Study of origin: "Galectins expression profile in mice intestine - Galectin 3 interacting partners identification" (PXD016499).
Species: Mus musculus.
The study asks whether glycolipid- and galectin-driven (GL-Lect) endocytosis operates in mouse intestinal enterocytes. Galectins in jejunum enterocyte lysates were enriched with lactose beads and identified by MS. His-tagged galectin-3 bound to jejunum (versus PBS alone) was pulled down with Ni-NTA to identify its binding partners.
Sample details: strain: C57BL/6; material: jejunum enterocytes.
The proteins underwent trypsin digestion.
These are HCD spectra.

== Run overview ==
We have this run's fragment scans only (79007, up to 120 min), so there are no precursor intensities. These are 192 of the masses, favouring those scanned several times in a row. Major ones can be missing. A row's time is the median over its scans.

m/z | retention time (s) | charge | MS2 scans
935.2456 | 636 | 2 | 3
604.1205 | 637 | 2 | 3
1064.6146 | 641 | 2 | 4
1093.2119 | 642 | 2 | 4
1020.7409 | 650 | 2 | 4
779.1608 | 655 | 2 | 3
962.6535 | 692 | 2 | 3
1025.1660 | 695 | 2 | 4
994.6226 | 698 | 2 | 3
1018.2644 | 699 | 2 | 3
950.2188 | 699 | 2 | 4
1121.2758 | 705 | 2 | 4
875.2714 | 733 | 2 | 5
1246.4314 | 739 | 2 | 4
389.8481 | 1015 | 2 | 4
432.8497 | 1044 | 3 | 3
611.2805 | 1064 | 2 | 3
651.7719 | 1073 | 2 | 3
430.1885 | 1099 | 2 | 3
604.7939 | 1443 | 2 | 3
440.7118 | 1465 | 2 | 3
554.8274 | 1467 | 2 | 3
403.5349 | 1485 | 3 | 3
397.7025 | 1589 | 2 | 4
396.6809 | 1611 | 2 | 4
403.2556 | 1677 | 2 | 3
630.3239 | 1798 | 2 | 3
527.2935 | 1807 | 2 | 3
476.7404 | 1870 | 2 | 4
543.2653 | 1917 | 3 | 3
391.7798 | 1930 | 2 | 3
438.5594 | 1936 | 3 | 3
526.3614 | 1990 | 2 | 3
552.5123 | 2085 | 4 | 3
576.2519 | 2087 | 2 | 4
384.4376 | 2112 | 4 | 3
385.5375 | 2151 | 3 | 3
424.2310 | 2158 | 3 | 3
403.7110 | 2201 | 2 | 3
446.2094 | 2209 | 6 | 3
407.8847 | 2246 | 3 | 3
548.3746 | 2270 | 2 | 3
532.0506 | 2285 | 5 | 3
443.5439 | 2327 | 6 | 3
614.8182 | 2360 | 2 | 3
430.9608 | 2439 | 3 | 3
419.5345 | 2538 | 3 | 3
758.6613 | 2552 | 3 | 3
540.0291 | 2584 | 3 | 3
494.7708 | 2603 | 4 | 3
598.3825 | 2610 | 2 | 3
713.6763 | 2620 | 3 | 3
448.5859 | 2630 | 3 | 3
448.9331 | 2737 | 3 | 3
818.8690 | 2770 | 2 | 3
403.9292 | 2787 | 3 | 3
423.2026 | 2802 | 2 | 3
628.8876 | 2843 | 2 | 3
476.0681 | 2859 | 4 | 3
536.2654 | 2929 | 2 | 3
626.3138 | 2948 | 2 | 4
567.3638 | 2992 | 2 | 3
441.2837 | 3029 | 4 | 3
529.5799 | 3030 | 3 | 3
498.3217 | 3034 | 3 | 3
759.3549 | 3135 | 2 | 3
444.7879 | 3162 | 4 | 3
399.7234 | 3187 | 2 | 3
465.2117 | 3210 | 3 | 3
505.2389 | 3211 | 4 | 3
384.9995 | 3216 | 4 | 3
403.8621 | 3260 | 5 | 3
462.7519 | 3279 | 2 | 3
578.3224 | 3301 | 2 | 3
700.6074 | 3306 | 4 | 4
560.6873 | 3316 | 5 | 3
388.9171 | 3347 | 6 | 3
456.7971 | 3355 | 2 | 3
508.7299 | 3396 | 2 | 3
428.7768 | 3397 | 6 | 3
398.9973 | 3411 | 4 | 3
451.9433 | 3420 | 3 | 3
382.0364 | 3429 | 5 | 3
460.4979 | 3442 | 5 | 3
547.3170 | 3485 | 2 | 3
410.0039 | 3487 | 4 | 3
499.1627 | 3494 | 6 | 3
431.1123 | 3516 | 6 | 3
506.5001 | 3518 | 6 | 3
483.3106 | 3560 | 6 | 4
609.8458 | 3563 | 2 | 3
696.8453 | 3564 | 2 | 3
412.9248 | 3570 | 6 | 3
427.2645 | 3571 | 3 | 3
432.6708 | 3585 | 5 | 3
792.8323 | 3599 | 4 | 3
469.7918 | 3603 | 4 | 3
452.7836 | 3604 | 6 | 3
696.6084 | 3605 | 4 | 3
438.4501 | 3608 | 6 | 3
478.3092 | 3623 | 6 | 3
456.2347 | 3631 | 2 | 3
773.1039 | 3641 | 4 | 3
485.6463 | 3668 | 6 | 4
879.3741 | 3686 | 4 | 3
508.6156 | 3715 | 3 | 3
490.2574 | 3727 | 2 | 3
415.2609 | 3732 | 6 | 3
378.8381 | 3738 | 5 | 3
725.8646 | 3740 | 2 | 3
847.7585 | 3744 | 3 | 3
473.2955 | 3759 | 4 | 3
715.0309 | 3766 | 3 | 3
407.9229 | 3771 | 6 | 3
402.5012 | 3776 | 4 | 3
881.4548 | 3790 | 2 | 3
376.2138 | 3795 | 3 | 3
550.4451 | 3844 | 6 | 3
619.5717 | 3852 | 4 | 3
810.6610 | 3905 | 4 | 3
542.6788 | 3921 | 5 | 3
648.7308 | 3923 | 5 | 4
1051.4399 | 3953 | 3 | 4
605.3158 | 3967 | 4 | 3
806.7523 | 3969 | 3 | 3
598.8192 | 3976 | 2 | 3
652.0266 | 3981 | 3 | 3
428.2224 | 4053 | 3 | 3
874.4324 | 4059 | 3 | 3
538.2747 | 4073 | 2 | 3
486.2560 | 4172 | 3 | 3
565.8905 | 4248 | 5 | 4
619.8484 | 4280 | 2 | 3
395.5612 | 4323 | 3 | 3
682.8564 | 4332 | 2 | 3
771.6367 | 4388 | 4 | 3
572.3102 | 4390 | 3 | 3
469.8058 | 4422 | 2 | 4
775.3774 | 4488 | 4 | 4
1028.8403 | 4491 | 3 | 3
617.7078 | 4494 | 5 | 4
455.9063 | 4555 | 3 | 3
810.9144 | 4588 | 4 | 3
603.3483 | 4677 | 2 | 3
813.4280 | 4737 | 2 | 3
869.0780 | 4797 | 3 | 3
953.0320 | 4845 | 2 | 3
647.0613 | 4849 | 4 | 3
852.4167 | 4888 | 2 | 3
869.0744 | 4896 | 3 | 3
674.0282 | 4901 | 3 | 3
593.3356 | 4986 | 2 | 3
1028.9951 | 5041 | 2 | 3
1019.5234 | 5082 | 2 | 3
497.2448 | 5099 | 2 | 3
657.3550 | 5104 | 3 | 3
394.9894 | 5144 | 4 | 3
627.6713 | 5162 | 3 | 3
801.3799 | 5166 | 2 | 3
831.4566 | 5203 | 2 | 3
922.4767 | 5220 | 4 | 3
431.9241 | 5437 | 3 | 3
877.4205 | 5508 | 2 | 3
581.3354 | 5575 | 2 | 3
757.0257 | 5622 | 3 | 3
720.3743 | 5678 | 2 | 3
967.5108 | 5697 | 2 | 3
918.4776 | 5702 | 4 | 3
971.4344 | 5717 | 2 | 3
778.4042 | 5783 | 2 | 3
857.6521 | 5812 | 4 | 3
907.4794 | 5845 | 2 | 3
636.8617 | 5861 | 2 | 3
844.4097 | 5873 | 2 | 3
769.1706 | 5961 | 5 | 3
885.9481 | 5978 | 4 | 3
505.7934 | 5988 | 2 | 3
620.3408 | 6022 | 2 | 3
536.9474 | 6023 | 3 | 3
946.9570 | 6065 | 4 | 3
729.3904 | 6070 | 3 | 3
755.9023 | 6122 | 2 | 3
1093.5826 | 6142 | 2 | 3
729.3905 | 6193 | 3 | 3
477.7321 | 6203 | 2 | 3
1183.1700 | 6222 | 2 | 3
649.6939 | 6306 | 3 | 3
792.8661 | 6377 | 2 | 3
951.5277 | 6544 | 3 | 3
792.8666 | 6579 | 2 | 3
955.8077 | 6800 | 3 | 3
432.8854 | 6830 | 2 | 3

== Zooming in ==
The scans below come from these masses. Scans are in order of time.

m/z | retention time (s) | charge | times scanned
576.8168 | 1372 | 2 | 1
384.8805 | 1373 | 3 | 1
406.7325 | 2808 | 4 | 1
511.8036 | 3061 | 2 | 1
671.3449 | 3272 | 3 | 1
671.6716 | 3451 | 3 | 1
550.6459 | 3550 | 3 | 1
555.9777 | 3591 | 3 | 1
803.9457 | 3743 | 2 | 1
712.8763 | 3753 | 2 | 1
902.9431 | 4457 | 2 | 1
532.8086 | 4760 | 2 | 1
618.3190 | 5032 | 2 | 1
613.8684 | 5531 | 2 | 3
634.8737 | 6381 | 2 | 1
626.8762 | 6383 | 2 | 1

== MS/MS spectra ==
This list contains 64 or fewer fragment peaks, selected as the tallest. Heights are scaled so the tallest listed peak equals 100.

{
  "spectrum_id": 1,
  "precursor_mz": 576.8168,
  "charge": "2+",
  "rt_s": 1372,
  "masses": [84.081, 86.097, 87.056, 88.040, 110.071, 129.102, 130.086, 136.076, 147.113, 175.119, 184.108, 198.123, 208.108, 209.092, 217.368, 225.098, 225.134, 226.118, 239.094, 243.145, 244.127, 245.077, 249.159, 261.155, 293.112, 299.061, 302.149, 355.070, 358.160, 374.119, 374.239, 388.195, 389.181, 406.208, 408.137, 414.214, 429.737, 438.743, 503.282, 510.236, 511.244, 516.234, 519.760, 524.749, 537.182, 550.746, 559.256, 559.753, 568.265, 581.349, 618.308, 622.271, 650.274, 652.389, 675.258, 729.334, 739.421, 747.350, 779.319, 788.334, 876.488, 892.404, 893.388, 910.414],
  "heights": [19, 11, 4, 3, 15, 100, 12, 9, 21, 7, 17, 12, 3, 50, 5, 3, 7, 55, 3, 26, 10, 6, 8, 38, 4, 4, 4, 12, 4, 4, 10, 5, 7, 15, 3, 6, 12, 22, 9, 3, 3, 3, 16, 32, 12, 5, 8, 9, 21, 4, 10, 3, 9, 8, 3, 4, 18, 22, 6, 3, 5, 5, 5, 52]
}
Likeliest peptide: YIHSAGIVHR
Reliability: 90%
Annotation:
y1+: 175.119
y5+: 581.349
y6+: 652.389
y7+: 739.421
y8+: 876.488
y8++: 438.743
b3+: 414.214
y8-H2O++: 429.737
a2+: 249.159
Imm-L/I: 86.097
Imm-H: 110.071
Imm-Y: 136.076
Apparently also in the isolation window: NKYEDEINK, charge 2, m/z 576.78; its peaks: y1+ 147.113, b2+ 243.145, y2+ 261.155, y3+ 374.239, b3+ 406.208, y4+ 503.282, y5+ 618.308, b5+ 650.274, y6+ 747.350, b6+ 779.319, b7+ 892.404, y7+ 910.414

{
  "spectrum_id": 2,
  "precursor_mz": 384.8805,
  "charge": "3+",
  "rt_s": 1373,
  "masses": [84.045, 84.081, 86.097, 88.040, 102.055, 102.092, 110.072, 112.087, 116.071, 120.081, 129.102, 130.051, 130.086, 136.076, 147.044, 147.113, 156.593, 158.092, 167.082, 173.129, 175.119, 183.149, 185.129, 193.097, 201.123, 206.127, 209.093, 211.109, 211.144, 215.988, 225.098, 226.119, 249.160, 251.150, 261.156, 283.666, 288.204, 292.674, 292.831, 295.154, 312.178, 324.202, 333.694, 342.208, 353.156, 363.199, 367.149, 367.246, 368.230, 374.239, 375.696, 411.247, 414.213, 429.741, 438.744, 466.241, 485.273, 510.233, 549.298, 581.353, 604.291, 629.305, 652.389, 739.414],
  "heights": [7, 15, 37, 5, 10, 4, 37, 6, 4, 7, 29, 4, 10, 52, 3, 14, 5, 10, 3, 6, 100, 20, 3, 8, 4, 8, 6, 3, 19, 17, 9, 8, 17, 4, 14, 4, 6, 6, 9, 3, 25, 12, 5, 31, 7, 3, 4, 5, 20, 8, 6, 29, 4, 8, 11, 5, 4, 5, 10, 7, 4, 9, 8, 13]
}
The same neutral mass as scan 1, in a different charge state and at about the same time. Shared peaks include that scan's b3+, y1+, y5+, y6+, y7+ and y8++.
Likeliest peptide: YIHSAGIVHR
Reliability: 99%
Annotation:
y1+: 175.119
y2+: 312.178
y2++: 156.593
y3+: 411.247
y3++: 206.127
y5+: 581.353
y6+: 652.389
y7+: 739.414
y8++: 438.744
y8+++: 292.831
b3+: 414.213
b6+: 629.305
y1-NH3+: 158.092
y2-NH3+: 295.154
y8-H2O++: 429.741
a2+: 249.160
internal HS: 225.098
internal IH: 251.150
internal HSAG: 353.156
Imm-L/I: 86.097
Imm-H: 110.072
Imm-R-NH3: 112.087
Imm-Y: 136.076

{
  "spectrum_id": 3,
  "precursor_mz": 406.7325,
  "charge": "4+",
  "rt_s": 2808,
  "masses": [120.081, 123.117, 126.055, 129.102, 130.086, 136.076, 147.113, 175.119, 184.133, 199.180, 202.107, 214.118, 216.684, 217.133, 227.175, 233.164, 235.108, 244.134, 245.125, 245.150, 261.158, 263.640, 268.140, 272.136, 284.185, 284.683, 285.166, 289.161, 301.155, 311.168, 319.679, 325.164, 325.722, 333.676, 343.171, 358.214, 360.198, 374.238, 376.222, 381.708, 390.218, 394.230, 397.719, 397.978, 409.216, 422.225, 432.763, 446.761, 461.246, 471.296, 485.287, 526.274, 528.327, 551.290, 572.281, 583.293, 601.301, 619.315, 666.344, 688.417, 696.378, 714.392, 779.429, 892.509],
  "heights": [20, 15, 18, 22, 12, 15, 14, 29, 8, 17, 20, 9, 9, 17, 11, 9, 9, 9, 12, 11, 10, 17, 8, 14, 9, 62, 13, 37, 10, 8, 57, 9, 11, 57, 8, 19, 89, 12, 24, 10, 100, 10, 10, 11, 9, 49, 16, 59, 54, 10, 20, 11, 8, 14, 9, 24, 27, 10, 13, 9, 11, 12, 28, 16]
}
Likeliest peptide: QRHPFLLLGTTANR
Reliability: 99%
Annotation:
y1+: 175.119
y2+: 289.161
y3+: 360.198
y4+: 461.246
y6+: 619.315
b2+: 285.166
b3+: 422.225
b5+: 666.344
b5++: 333.676
b6+: 779.429
b6++: 390.218
b7+: 892.509
b7++: 446.761
y2-NH3+: 272.136
y3-NH3+: 343.171
y6-H2O+: 601.301
y6-H2O++: 301.155
y7-H2O+: 714.392
b2-NH3+: 268.140
b5-NH3++: 325.164
b6-NH3++: 381.708
a3+: 394.230
internal LL-CO: 199.180
internal LL: 227.175
internal FL-CO: 233.164
internal FL: 261.158
internal PFL: 358.214
internal PFLL: 471.296
Imm-F: 120.081

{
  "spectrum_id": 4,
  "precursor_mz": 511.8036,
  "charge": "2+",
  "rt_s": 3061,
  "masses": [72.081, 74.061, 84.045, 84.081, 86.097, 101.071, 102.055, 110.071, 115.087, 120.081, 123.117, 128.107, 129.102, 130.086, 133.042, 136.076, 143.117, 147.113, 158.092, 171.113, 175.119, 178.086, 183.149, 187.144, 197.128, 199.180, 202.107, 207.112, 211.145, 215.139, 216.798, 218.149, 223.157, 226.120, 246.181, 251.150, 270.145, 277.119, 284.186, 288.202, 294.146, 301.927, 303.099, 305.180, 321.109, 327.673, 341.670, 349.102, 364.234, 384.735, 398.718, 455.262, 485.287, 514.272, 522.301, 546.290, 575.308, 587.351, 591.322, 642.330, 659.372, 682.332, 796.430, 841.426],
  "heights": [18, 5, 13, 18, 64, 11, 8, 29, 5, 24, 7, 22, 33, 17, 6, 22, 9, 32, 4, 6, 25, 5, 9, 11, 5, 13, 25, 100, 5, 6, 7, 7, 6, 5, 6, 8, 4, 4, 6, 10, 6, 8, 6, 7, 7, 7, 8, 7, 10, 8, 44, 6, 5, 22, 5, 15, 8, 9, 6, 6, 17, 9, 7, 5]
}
Likeliest peptide: LLHIEELR
Reliability: 99%
Annotation:
y1+: 175.119
y2+: 288.202
y4+: 546.290
y5+: 659.372
y6+: 796.430
y6++: 398.718
y7++: 455.262
b3+: 364.234
y1-NH3+: 158.092
a2+: 199.180
Imm-E-H2O: 84.045
Imm-L/I: 86.097
Imm-E: 102.055
Imm-H: 110.071

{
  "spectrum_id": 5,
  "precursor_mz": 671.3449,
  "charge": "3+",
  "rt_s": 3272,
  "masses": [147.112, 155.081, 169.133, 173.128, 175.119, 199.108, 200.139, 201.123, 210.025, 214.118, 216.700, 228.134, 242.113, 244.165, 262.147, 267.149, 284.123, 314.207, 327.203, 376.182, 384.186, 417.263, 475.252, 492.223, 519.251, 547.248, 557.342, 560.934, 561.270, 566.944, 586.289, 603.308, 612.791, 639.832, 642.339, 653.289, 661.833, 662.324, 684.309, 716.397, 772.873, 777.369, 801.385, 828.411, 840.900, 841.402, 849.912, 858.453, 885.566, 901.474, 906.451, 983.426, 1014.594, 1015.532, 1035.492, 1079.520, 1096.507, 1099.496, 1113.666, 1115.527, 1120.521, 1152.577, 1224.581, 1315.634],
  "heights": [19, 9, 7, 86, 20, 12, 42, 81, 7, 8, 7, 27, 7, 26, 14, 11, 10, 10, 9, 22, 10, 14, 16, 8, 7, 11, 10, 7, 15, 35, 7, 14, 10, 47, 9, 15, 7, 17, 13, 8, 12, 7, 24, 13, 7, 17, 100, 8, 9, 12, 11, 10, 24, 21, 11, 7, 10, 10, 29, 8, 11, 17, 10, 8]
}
Likeliest peptide: SIIPGSAAYHNGQIQVNDK
Reliability: 99%
Annotation:
y1+: 147.112
y3+: 376.182
y4+: 475.252
y5+: 603.308
y6+: 716.397
y8+: 901.474
y10+: 1152.577
y11+: 1315.634
y14++: 772.873
y15++: 801.385
y16++: 849.912
y16+++: 566.944
y17++: 906.451
b2+: 201.123
b3+: 314.207
y5-NH3+: 586.289
y16-H2O++: 840.900
y16-NH3++: 841.402
a2+: 173.128
internal PG: 155.081
internal QV-CO: 200.139
internal VN: 214.118
internal QV: 228.134
internal PGS: 242.113
internal PGSAA: 384.186
internal PGSAAY: 547.248

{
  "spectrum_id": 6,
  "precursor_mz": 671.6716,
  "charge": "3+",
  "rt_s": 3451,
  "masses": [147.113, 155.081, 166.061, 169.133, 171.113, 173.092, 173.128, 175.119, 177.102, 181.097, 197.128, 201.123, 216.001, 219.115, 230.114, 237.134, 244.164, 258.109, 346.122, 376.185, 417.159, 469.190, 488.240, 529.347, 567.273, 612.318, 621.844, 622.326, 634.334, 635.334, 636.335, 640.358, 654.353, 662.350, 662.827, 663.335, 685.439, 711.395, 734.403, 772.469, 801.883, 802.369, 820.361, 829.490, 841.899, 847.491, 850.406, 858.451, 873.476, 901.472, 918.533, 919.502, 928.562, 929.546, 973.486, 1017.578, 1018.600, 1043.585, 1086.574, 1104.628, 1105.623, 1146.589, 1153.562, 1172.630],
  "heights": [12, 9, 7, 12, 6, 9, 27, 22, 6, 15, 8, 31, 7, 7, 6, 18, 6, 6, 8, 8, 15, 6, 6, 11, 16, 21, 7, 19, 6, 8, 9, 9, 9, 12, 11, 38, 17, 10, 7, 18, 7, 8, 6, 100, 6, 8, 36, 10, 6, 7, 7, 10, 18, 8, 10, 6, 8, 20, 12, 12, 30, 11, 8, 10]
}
Relative to scan 5, the neutral mass is about 0.98 Da heavier. The peaks in common include that scan's b2+, y1+, y3+ and y8+. Moved by the same mass, divided by the ion's charge: that scan's y10+ to 1153.562, y15++ to 801.883, y16++ to 850.406, y16+++ to 567.273.
Likeliest peptide: SIIPGSAAYHN[+0.9840]GQIQVNDK
Reliability: 80%
Annotation:
y1+: 147.113
y3+: 376.185
y8+: 901.472
y10+: 1153.562
y15++: 801.883
y16++: 850.406
y16+++: 567.273
b2+: 201.123
y16-NH3++: 841.899
a2+: 173.128

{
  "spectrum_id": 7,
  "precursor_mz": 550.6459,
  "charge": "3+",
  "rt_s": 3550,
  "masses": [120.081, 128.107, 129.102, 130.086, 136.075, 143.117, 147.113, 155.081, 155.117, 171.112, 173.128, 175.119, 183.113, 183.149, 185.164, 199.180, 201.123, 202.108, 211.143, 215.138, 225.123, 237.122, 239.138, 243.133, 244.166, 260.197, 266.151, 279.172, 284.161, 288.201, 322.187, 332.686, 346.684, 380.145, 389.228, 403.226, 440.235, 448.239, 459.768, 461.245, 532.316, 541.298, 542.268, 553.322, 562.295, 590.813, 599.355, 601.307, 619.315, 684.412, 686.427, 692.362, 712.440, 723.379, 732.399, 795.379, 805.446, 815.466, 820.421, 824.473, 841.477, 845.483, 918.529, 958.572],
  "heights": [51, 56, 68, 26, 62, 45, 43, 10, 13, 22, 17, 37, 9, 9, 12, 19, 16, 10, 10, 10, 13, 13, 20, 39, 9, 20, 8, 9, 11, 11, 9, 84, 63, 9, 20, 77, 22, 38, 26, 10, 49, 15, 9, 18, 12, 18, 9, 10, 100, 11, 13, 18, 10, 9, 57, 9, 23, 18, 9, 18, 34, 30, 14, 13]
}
Compared with scan 3, the neutral mass is about 26.01 Da heavier. Shared peaks include scan 3's y1+, y4+ and y6+. Shifted by that mass, divided by the ion's charge: that scan's b3+ to 448.239, b5+ to 692.362, b5++ to 346.684, b6+ to 805.446, b6++ to 403.226.
Likeliest peptide: [+26.0157]-QRHPFLLLGTTANR
Reliability: 85%
Annotation:
y1+: 175.119
y4+: 461.245
y5+: 562.295
y6+: 619.315
y7+: 732.399
y8+: 845.483
y9+: 958.572
y10++: 553.322
b1+: 155.081
b3+: 448.239
b5+: 692.362
b5++: 346.684
b6+: 805.446
b6++: 403.226
b7+: 918.529
b7++: 459.768
y6-H2O+: 601.307
Imm-F: 120.081

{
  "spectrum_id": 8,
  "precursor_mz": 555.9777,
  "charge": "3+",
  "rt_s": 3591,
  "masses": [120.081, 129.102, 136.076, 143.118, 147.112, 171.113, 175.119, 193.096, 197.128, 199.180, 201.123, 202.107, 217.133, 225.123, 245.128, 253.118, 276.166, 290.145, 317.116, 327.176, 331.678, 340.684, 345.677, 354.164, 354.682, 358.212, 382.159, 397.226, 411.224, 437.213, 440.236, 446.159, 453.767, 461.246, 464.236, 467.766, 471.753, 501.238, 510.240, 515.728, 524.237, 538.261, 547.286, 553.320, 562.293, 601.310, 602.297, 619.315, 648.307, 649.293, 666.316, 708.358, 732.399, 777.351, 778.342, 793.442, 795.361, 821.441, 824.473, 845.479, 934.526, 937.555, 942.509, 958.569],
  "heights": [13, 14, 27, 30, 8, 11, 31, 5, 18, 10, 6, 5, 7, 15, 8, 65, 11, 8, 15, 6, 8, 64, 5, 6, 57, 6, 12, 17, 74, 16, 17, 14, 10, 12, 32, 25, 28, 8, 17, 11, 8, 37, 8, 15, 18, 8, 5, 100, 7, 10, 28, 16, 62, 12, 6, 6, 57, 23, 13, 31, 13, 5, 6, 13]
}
Compared with scan 3, the neutral mass is about 42.01 Da heavier. Recurring here: that scan's y1+, y4+ and y6+. Shifted by that mass, divided by the ion's charge: scan 3's b2+ to 327.176, b3+ to 464.236, b5+ to 708.358, b5++ to 354.682, b6+ to 821.441.
Likeliest peptide: [+42.0106]-QRHPFLLLGTTANR
Reliability: 85%
Annotation:
y1+: 175.119
y4+: 461.246
y5+: 562.293
y6+: 619.315
y7+: 732.399
y8+: 845.479
y9+: 958.569
y10++: 553.320
b2+: 327.176
b3+: 464.236
b5+: 708.358
b5++: 354.682
b6+: 821.441
b6++: 411.224
b7+: 934.526
b7++: 467.766
y6-H2O+: 601.310
b5-H2O++: 345.677
a6+: 793.442
internal LG-CO: 143.118
internal LG: 171.113
internal PF-CO: 217.133
internal PF: 245.128
internal PFL: 358.212
Imm-F: 120.081

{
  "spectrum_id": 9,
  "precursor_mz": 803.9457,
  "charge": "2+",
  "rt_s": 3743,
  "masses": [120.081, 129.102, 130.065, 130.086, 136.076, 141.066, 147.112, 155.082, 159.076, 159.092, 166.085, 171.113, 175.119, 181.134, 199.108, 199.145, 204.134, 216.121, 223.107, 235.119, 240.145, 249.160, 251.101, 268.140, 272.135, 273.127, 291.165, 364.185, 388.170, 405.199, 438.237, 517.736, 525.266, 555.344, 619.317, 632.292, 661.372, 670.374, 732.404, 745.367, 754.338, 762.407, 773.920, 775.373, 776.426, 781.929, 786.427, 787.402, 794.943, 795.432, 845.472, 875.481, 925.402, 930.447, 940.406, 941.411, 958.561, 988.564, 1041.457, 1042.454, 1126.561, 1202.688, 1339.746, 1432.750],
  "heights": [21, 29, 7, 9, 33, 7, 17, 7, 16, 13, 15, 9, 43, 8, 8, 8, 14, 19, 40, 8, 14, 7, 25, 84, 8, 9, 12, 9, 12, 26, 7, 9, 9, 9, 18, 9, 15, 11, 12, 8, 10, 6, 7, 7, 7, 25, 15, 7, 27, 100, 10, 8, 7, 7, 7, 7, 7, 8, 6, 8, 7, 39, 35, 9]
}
Relative to scan 3, this peptide measures about 17.02 Da lighter. Recurring here: scan 3's y1+ and y6+. Shifted by that mass: scan 3's b2+ to 268.140, b3+ to 405.199, b6+ to 762.407, b7+ to 875.481.
Likeliest peptide: [-17.0265]-QRHPFLLLGTTANR
Reliability: 99%
Annotation:
y1+: 175.119
y6+: 619.317
y7+: 732.404
y8+: 845.472
y9+: 958.561
y11+: 1202.688
y12+: 1339.746
y12++: 670.374
b2+: 268.140
b3+: 405.199
b6+: 762.407
b7+: 875.481
b8+: 988.564
b13+: 1432.750
y2-NH3+: 272.135
y12-H2O++: 661.372
b3-NH3+: 388.170
b5-NH3+: 632.292
b6-NH3+: 745.367
a2+: 240.145
prec-H2O++: 794.943
prec-NH3++: 795.432
internal GT-H2O: 141.066
internal GT: 159.076
internal LG: 171.113
internal HP: 235.119
Imm-F: 120.081

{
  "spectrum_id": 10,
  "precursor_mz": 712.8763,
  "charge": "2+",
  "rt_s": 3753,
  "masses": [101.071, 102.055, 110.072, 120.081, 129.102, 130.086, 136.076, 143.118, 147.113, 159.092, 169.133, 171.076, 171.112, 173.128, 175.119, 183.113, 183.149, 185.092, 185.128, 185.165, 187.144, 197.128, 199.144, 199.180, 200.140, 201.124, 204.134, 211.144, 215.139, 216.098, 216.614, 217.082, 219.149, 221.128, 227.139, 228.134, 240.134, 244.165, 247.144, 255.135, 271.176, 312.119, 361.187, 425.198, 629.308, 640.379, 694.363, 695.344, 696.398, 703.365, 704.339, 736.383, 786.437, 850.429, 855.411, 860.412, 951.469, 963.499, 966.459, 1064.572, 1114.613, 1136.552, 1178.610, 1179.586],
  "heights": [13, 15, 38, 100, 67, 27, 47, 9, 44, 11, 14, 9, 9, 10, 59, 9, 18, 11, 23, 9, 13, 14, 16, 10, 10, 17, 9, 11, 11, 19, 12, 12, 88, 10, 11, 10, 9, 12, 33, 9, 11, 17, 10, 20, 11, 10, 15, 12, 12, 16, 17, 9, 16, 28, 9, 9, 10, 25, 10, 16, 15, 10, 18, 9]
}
Likeliest peptide: FVNTLNEM[+15.9949]VTIK
Reliability: 90%
Annotation:
y1+: 147.113
y6+: 736.383
y7+: 850.429
y9+: 1064.572
y10+: 1178.610
b2+: 247.144
b3+: 361.187
y1-H2O+: 129.102
y1-NH3+: 130.086
y7-CH4SO+: 786.437
y10-CH4SO+: 1114.613
a2+: 219.149
Imm-E: 102.055
Imm-F: 120.081

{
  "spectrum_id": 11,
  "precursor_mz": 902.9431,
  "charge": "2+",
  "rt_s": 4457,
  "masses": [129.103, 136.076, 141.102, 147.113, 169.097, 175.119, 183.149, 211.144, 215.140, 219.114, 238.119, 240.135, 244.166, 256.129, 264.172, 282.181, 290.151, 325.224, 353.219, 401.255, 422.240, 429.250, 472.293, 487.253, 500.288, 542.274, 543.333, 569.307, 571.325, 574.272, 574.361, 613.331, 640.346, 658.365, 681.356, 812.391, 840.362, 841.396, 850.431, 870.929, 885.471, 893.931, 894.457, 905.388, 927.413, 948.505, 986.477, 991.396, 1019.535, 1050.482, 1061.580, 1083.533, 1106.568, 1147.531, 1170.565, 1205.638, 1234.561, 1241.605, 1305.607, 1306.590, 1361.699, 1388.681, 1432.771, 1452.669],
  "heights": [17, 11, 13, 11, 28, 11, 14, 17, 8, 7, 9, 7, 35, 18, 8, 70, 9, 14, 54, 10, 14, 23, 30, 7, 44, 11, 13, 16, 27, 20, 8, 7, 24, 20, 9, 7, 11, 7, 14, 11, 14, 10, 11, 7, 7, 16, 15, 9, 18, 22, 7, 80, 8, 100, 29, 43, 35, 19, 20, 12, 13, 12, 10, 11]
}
Likeliest peptide: APLAFASPPGC[+57.0215]M[+15.9949]VM[+15.9949]VPK
Reliability: 98%
Annotation:
y1+: 147.113
y2+: 244.166
y9+: 1050.482
y10+: 1147.531
y10++: 574.272
y11+: 1234.561
y12+: 1305.607
y13+: 1452.669
b2+: 169.097
b3+: 282.181
b4+: 353.219
b5+: 500.288
b6+: 571.325
y1-H2O+: 129.103
y3-H2O+: 325.224
y9-CH4SO+: 986.477
y10-CH4SO+: 1083.533
y10-CH4SO++: 542.274
y11-CH4SO+: 1170.565
y12-CH4SO+: 1241.605
b3-H2O+: 264.172
b7-H2O+: 640.346
a2+: 141.102
a5+: 472.293
a6+: 543.333
prec-H2O++: 893.931
internal PL-CO: 183.149
internal PL: 211.144
internal AF: 219.114
internal ASP-H2O: 238.119
internal ASP: 256.129
internal AFA: 290.151
internal PLAF: 429.250
Apparently also in the isolation window: ATTVNIGSISTADGSALVK, charge 2, m/z 902.99; its peaks: b5+ 487.253, y6+ 574.361, y10+ 948.505, y11+ 1061.580, y13+ 1205.638, y15+ 1432.771

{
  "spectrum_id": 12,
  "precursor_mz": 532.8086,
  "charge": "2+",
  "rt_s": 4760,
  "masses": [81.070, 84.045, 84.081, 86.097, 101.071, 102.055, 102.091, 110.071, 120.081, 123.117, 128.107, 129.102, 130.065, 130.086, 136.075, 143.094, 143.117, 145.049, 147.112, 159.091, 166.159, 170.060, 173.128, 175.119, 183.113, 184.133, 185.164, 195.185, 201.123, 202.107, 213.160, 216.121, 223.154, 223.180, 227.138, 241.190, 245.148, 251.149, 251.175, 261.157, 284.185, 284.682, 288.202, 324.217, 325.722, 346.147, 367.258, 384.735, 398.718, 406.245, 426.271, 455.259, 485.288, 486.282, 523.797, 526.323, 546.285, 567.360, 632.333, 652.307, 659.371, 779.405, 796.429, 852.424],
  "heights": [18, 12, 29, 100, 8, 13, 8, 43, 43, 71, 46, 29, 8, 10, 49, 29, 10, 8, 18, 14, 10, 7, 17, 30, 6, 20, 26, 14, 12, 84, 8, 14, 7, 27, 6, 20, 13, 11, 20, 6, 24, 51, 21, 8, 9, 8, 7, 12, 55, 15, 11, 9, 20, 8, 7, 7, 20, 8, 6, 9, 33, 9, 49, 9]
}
Against scan 4, the neutral mass is about 42.01 Da heavier. Recurring here: scan 4's y1+, y2+, y4+, y5+, y6+, y6++ and y7++. Shifted by that mass: scan 4's b3+ to 406.245.
Likeliest peptide: [+42.0106]-LLHIEELR
Reliability: 75%
Annotation:
y1+: 175.119
y2+: 288.202
y4+: 546.285
y5+: 659.371
y6+: 796.429
y6++: 398.718
y7++: 455.259
b3+: 406.245
y6-NH3+: 779.405
b2-H2O+: 251.175
a1+: 128.107
a2+: 241.190
prec-H2O++: 523.797
Imm-E-H2O: 84.045
Imm-L/I: 86.097
Imm-E: 102.055
Imm-H: 110.071

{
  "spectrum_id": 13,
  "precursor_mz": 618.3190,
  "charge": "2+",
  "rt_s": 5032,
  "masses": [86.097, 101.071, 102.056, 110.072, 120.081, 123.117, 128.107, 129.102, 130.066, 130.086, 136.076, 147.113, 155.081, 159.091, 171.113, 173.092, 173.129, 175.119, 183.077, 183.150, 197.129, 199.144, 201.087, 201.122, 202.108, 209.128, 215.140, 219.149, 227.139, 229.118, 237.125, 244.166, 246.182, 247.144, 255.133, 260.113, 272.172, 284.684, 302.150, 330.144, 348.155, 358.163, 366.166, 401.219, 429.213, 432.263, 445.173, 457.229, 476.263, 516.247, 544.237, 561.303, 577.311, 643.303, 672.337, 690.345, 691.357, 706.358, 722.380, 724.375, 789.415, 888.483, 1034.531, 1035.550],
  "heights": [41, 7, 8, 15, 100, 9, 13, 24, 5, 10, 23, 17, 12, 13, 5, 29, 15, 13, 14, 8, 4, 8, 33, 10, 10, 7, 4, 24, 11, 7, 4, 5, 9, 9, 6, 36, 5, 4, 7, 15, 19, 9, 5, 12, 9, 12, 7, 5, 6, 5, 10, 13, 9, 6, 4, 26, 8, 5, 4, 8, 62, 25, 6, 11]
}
Likeliest peptide: EAFVVEEWVK
Reliability: 99%
Annotation:
y1+: 147.113
y2+: 246.182
y3+: 432.263
y4+: 561.303
y5+: 690.345
y6+: 789.415
y7+: 888.483
y8+: 1035.550
b2+: 201.087
b3+: 348.155
y1-H2O+: 129.102
y1-NH3+: 130.086
y5-H2O+: 672.337
b2-H2O+: 183.077
b3-H2O+: 330.144
b4-H2O+: 429.213
a1+: 102.056
a2+: 173.092
internal VV: 199.144
internal VE-CO: 201.122
internal FV-CO: 219.149
internal VE: 229.118
internal FV: 247.144
internal VEE: 358.163
internal EEW: 445.173
internal VVEE: 457.229
internal VEEW: 544.237
Imm-F: 120.081
Imm-W: 159.091

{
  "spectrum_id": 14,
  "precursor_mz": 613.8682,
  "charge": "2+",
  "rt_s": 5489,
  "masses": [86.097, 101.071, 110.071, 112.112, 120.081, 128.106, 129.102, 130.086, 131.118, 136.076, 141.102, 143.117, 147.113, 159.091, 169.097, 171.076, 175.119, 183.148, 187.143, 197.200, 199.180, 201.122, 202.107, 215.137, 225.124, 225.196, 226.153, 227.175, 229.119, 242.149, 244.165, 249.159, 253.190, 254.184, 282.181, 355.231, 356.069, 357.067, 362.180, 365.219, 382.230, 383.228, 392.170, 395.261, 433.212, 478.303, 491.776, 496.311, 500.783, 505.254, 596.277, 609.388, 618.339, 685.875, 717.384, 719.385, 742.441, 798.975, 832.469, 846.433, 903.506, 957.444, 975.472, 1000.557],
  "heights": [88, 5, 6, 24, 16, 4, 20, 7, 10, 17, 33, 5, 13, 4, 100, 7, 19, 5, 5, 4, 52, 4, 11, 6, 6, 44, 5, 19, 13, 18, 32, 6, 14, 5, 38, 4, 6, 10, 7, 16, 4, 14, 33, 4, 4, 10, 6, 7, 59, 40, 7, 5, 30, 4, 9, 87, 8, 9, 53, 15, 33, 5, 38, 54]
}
Likeliest peptide: LLPAITILGC[+57.0215]R
Reliability: 99%
Annotation:
y1+: 175.119
y3+: 392.170
y4+: 505.254
y5+: 618.339
y6+: 719.385
y7+: 832.469
y8+: 903.506
y9+: 1000.557
y9++: 500.783
b2+: 227.175
b4+: 395.261
y9-H2O++: 491.776
a2+: 199.180
internal PA-CO: 141.102
internal PA: 169.097
internal IT-CO: 187.143
internal IT: 215.137
internal LPA: 282.181
internal PAIT: 383.228
internal PAITI: 496.311
Imm-L/I: 86.097

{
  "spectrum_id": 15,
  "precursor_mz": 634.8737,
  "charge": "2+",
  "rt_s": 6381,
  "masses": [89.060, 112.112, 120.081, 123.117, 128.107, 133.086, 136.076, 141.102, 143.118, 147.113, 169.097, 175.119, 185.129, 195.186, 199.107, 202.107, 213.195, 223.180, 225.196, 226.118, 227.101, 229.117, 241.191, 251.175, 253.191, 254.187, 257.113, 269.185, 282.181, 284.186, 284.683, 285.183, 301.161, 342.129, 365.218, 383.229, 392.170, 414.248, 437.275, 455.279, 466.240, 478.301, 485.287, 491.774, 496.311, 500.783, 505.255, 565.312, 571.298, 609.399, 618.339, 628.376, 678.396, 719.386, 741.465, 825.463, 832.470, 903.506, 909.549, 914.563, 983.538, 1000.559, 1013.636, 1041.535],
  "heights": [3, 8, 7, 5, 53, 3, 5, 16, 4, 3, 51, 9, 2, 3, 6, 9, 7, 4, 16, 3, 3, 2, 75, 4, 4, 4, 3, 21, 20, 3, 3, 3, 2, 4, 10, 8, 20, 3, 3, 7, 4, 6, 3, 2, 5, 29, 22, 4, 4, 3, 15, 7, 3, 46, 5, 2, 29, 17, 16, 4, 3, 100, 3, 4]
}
Relative to scan 14, the neutral mass is about 42.01 Da heavier. The peaks in common include that scan's y3+, y4+, y5+, y6+, y7+, y8+, y9+ and y9++. Shifted by that mass: that scan's b2+ to 269.185, b4+ to 437.275.
Likeliest peptide: [+42.0106]-LLPAITILGC[+57.0215]R
Reliability: 65%
Annotation:
y1+: 175.119
y3+: 392.170
y4+: 505.255
y5+: 618.339
y6+: 719.386
y7+: 832.470
y8+: 903.506
y9+: 1000.559
y9++: 500.783
b2+: 269.185
b4+: 437.275
y5-NH3++: 301.161
y9-NH3+: 983.538
y9-H2O++: 491.774
b2-H2O+: 251.175
a1+: 128.107
a2+: 241.191
internal PA-CO: 141.102
internal PA: 169.097
internal AI: 185.129
internal LPA: 282.181
internal PAIT: 383.229
internal PAITI: 496.311
internal PAITIL: 609.399

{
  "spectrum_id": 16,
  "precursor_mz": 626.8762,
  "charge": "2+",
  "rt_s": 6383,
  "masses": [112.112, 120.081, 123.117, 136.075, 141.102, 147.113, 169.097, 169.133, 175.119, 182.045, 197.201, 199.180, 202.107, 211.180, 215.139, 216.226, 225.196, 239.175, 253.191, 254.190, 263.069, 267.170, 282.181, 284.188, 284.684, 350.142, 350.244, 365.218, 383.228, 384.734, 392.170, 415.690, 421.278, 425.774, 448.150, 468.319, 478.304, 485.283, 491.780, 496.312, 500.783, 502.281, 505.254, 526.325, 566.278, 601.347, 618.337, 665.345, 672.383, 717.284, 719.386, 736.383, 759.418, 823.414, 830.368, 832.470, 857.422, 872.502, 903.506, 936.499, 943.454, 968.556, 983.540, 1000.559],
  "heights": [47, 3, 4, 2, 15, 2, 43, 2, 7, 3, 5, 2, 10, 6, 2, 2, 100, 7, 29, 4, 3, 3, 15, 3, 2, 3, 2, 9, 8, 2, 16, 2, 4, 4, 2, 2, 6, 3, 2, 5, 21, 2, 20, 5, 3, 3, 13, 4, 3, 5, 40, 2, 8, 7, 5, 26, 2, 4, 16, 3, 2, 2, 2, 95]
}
Against scan 14, this peptide measures about 26.02 Da heavier. The peaks in common include scan 14's y3+, y4+, y5+, y6+, y7+, y8+, y9+ and y9++. Shifted by that mass: scan 14's b2+ to 253.191, b4+ to 421.278.
Likeliest peptide: [+26.0157]-LLPAITILGC[+57.0215]R
Reliability: 80%
Annotation:
y1+: 175.119
y3+: 392.170
y4+: 505.254
y5+: 618.337
y6+: 719.386
y7+: 832.470
y8+: 903.506
y9+: 1000.559
y9++: 500.783
b2+: 253.191
b3+: 350.244
b4+: 421.278
y9-NH3+: 983.540
y9-H2O++: 491.780
a1+: 112.112
a2+: 225.196
internal PA-CO: 141.102
internal PA: 169.097
internal IT: 215.139
internal LPA: 282.181
internal PAIT: 383.228
internal PAITI: 496.312

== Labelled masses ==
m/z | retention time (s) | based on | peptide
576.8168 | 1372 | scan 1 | YIHSAGIVHR
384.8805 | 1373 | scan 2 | YIHSAGIVHR
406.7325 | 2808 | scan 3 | QRHPFLLLGTTANR
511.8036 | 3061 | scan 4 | LLHIEELR
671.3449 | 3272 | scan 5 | SIIPGSAAYHNGQIQVNDK
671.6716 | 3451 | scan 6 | SIIPGSAAYHN[+0.9840]GQIQVNDK (uncertain)
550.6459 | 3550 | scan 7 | [+26.0157]-QRHPFLLLGTTANR
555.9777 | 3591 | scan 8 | [+42.0106]-QRHPFLLLGTTANR
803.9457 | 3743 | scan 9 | [-17.0265]-QRHPFLLLGTTANR
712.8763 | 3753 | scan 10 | FVNTLNEM[+15.9949]VTIK
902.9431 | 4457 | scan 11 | APLAFASPPGC[+57.0215]M[+15.9949]VM[+15.9949]VPK
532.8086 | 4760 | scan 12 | [+42.0106]-LLHIEELR (uncertain)
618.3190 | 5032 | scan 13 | EAFVVEEWVK
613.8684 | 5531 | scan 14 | LLPAITILGC[+57.0215]R
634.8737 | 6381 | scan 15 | [+42.0106]-LLPAITILGC[+57.0215]R (uncertain)
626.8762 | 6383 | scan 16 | [+26.0157]-LLPAITILGC[+57.0215]R (uncertain)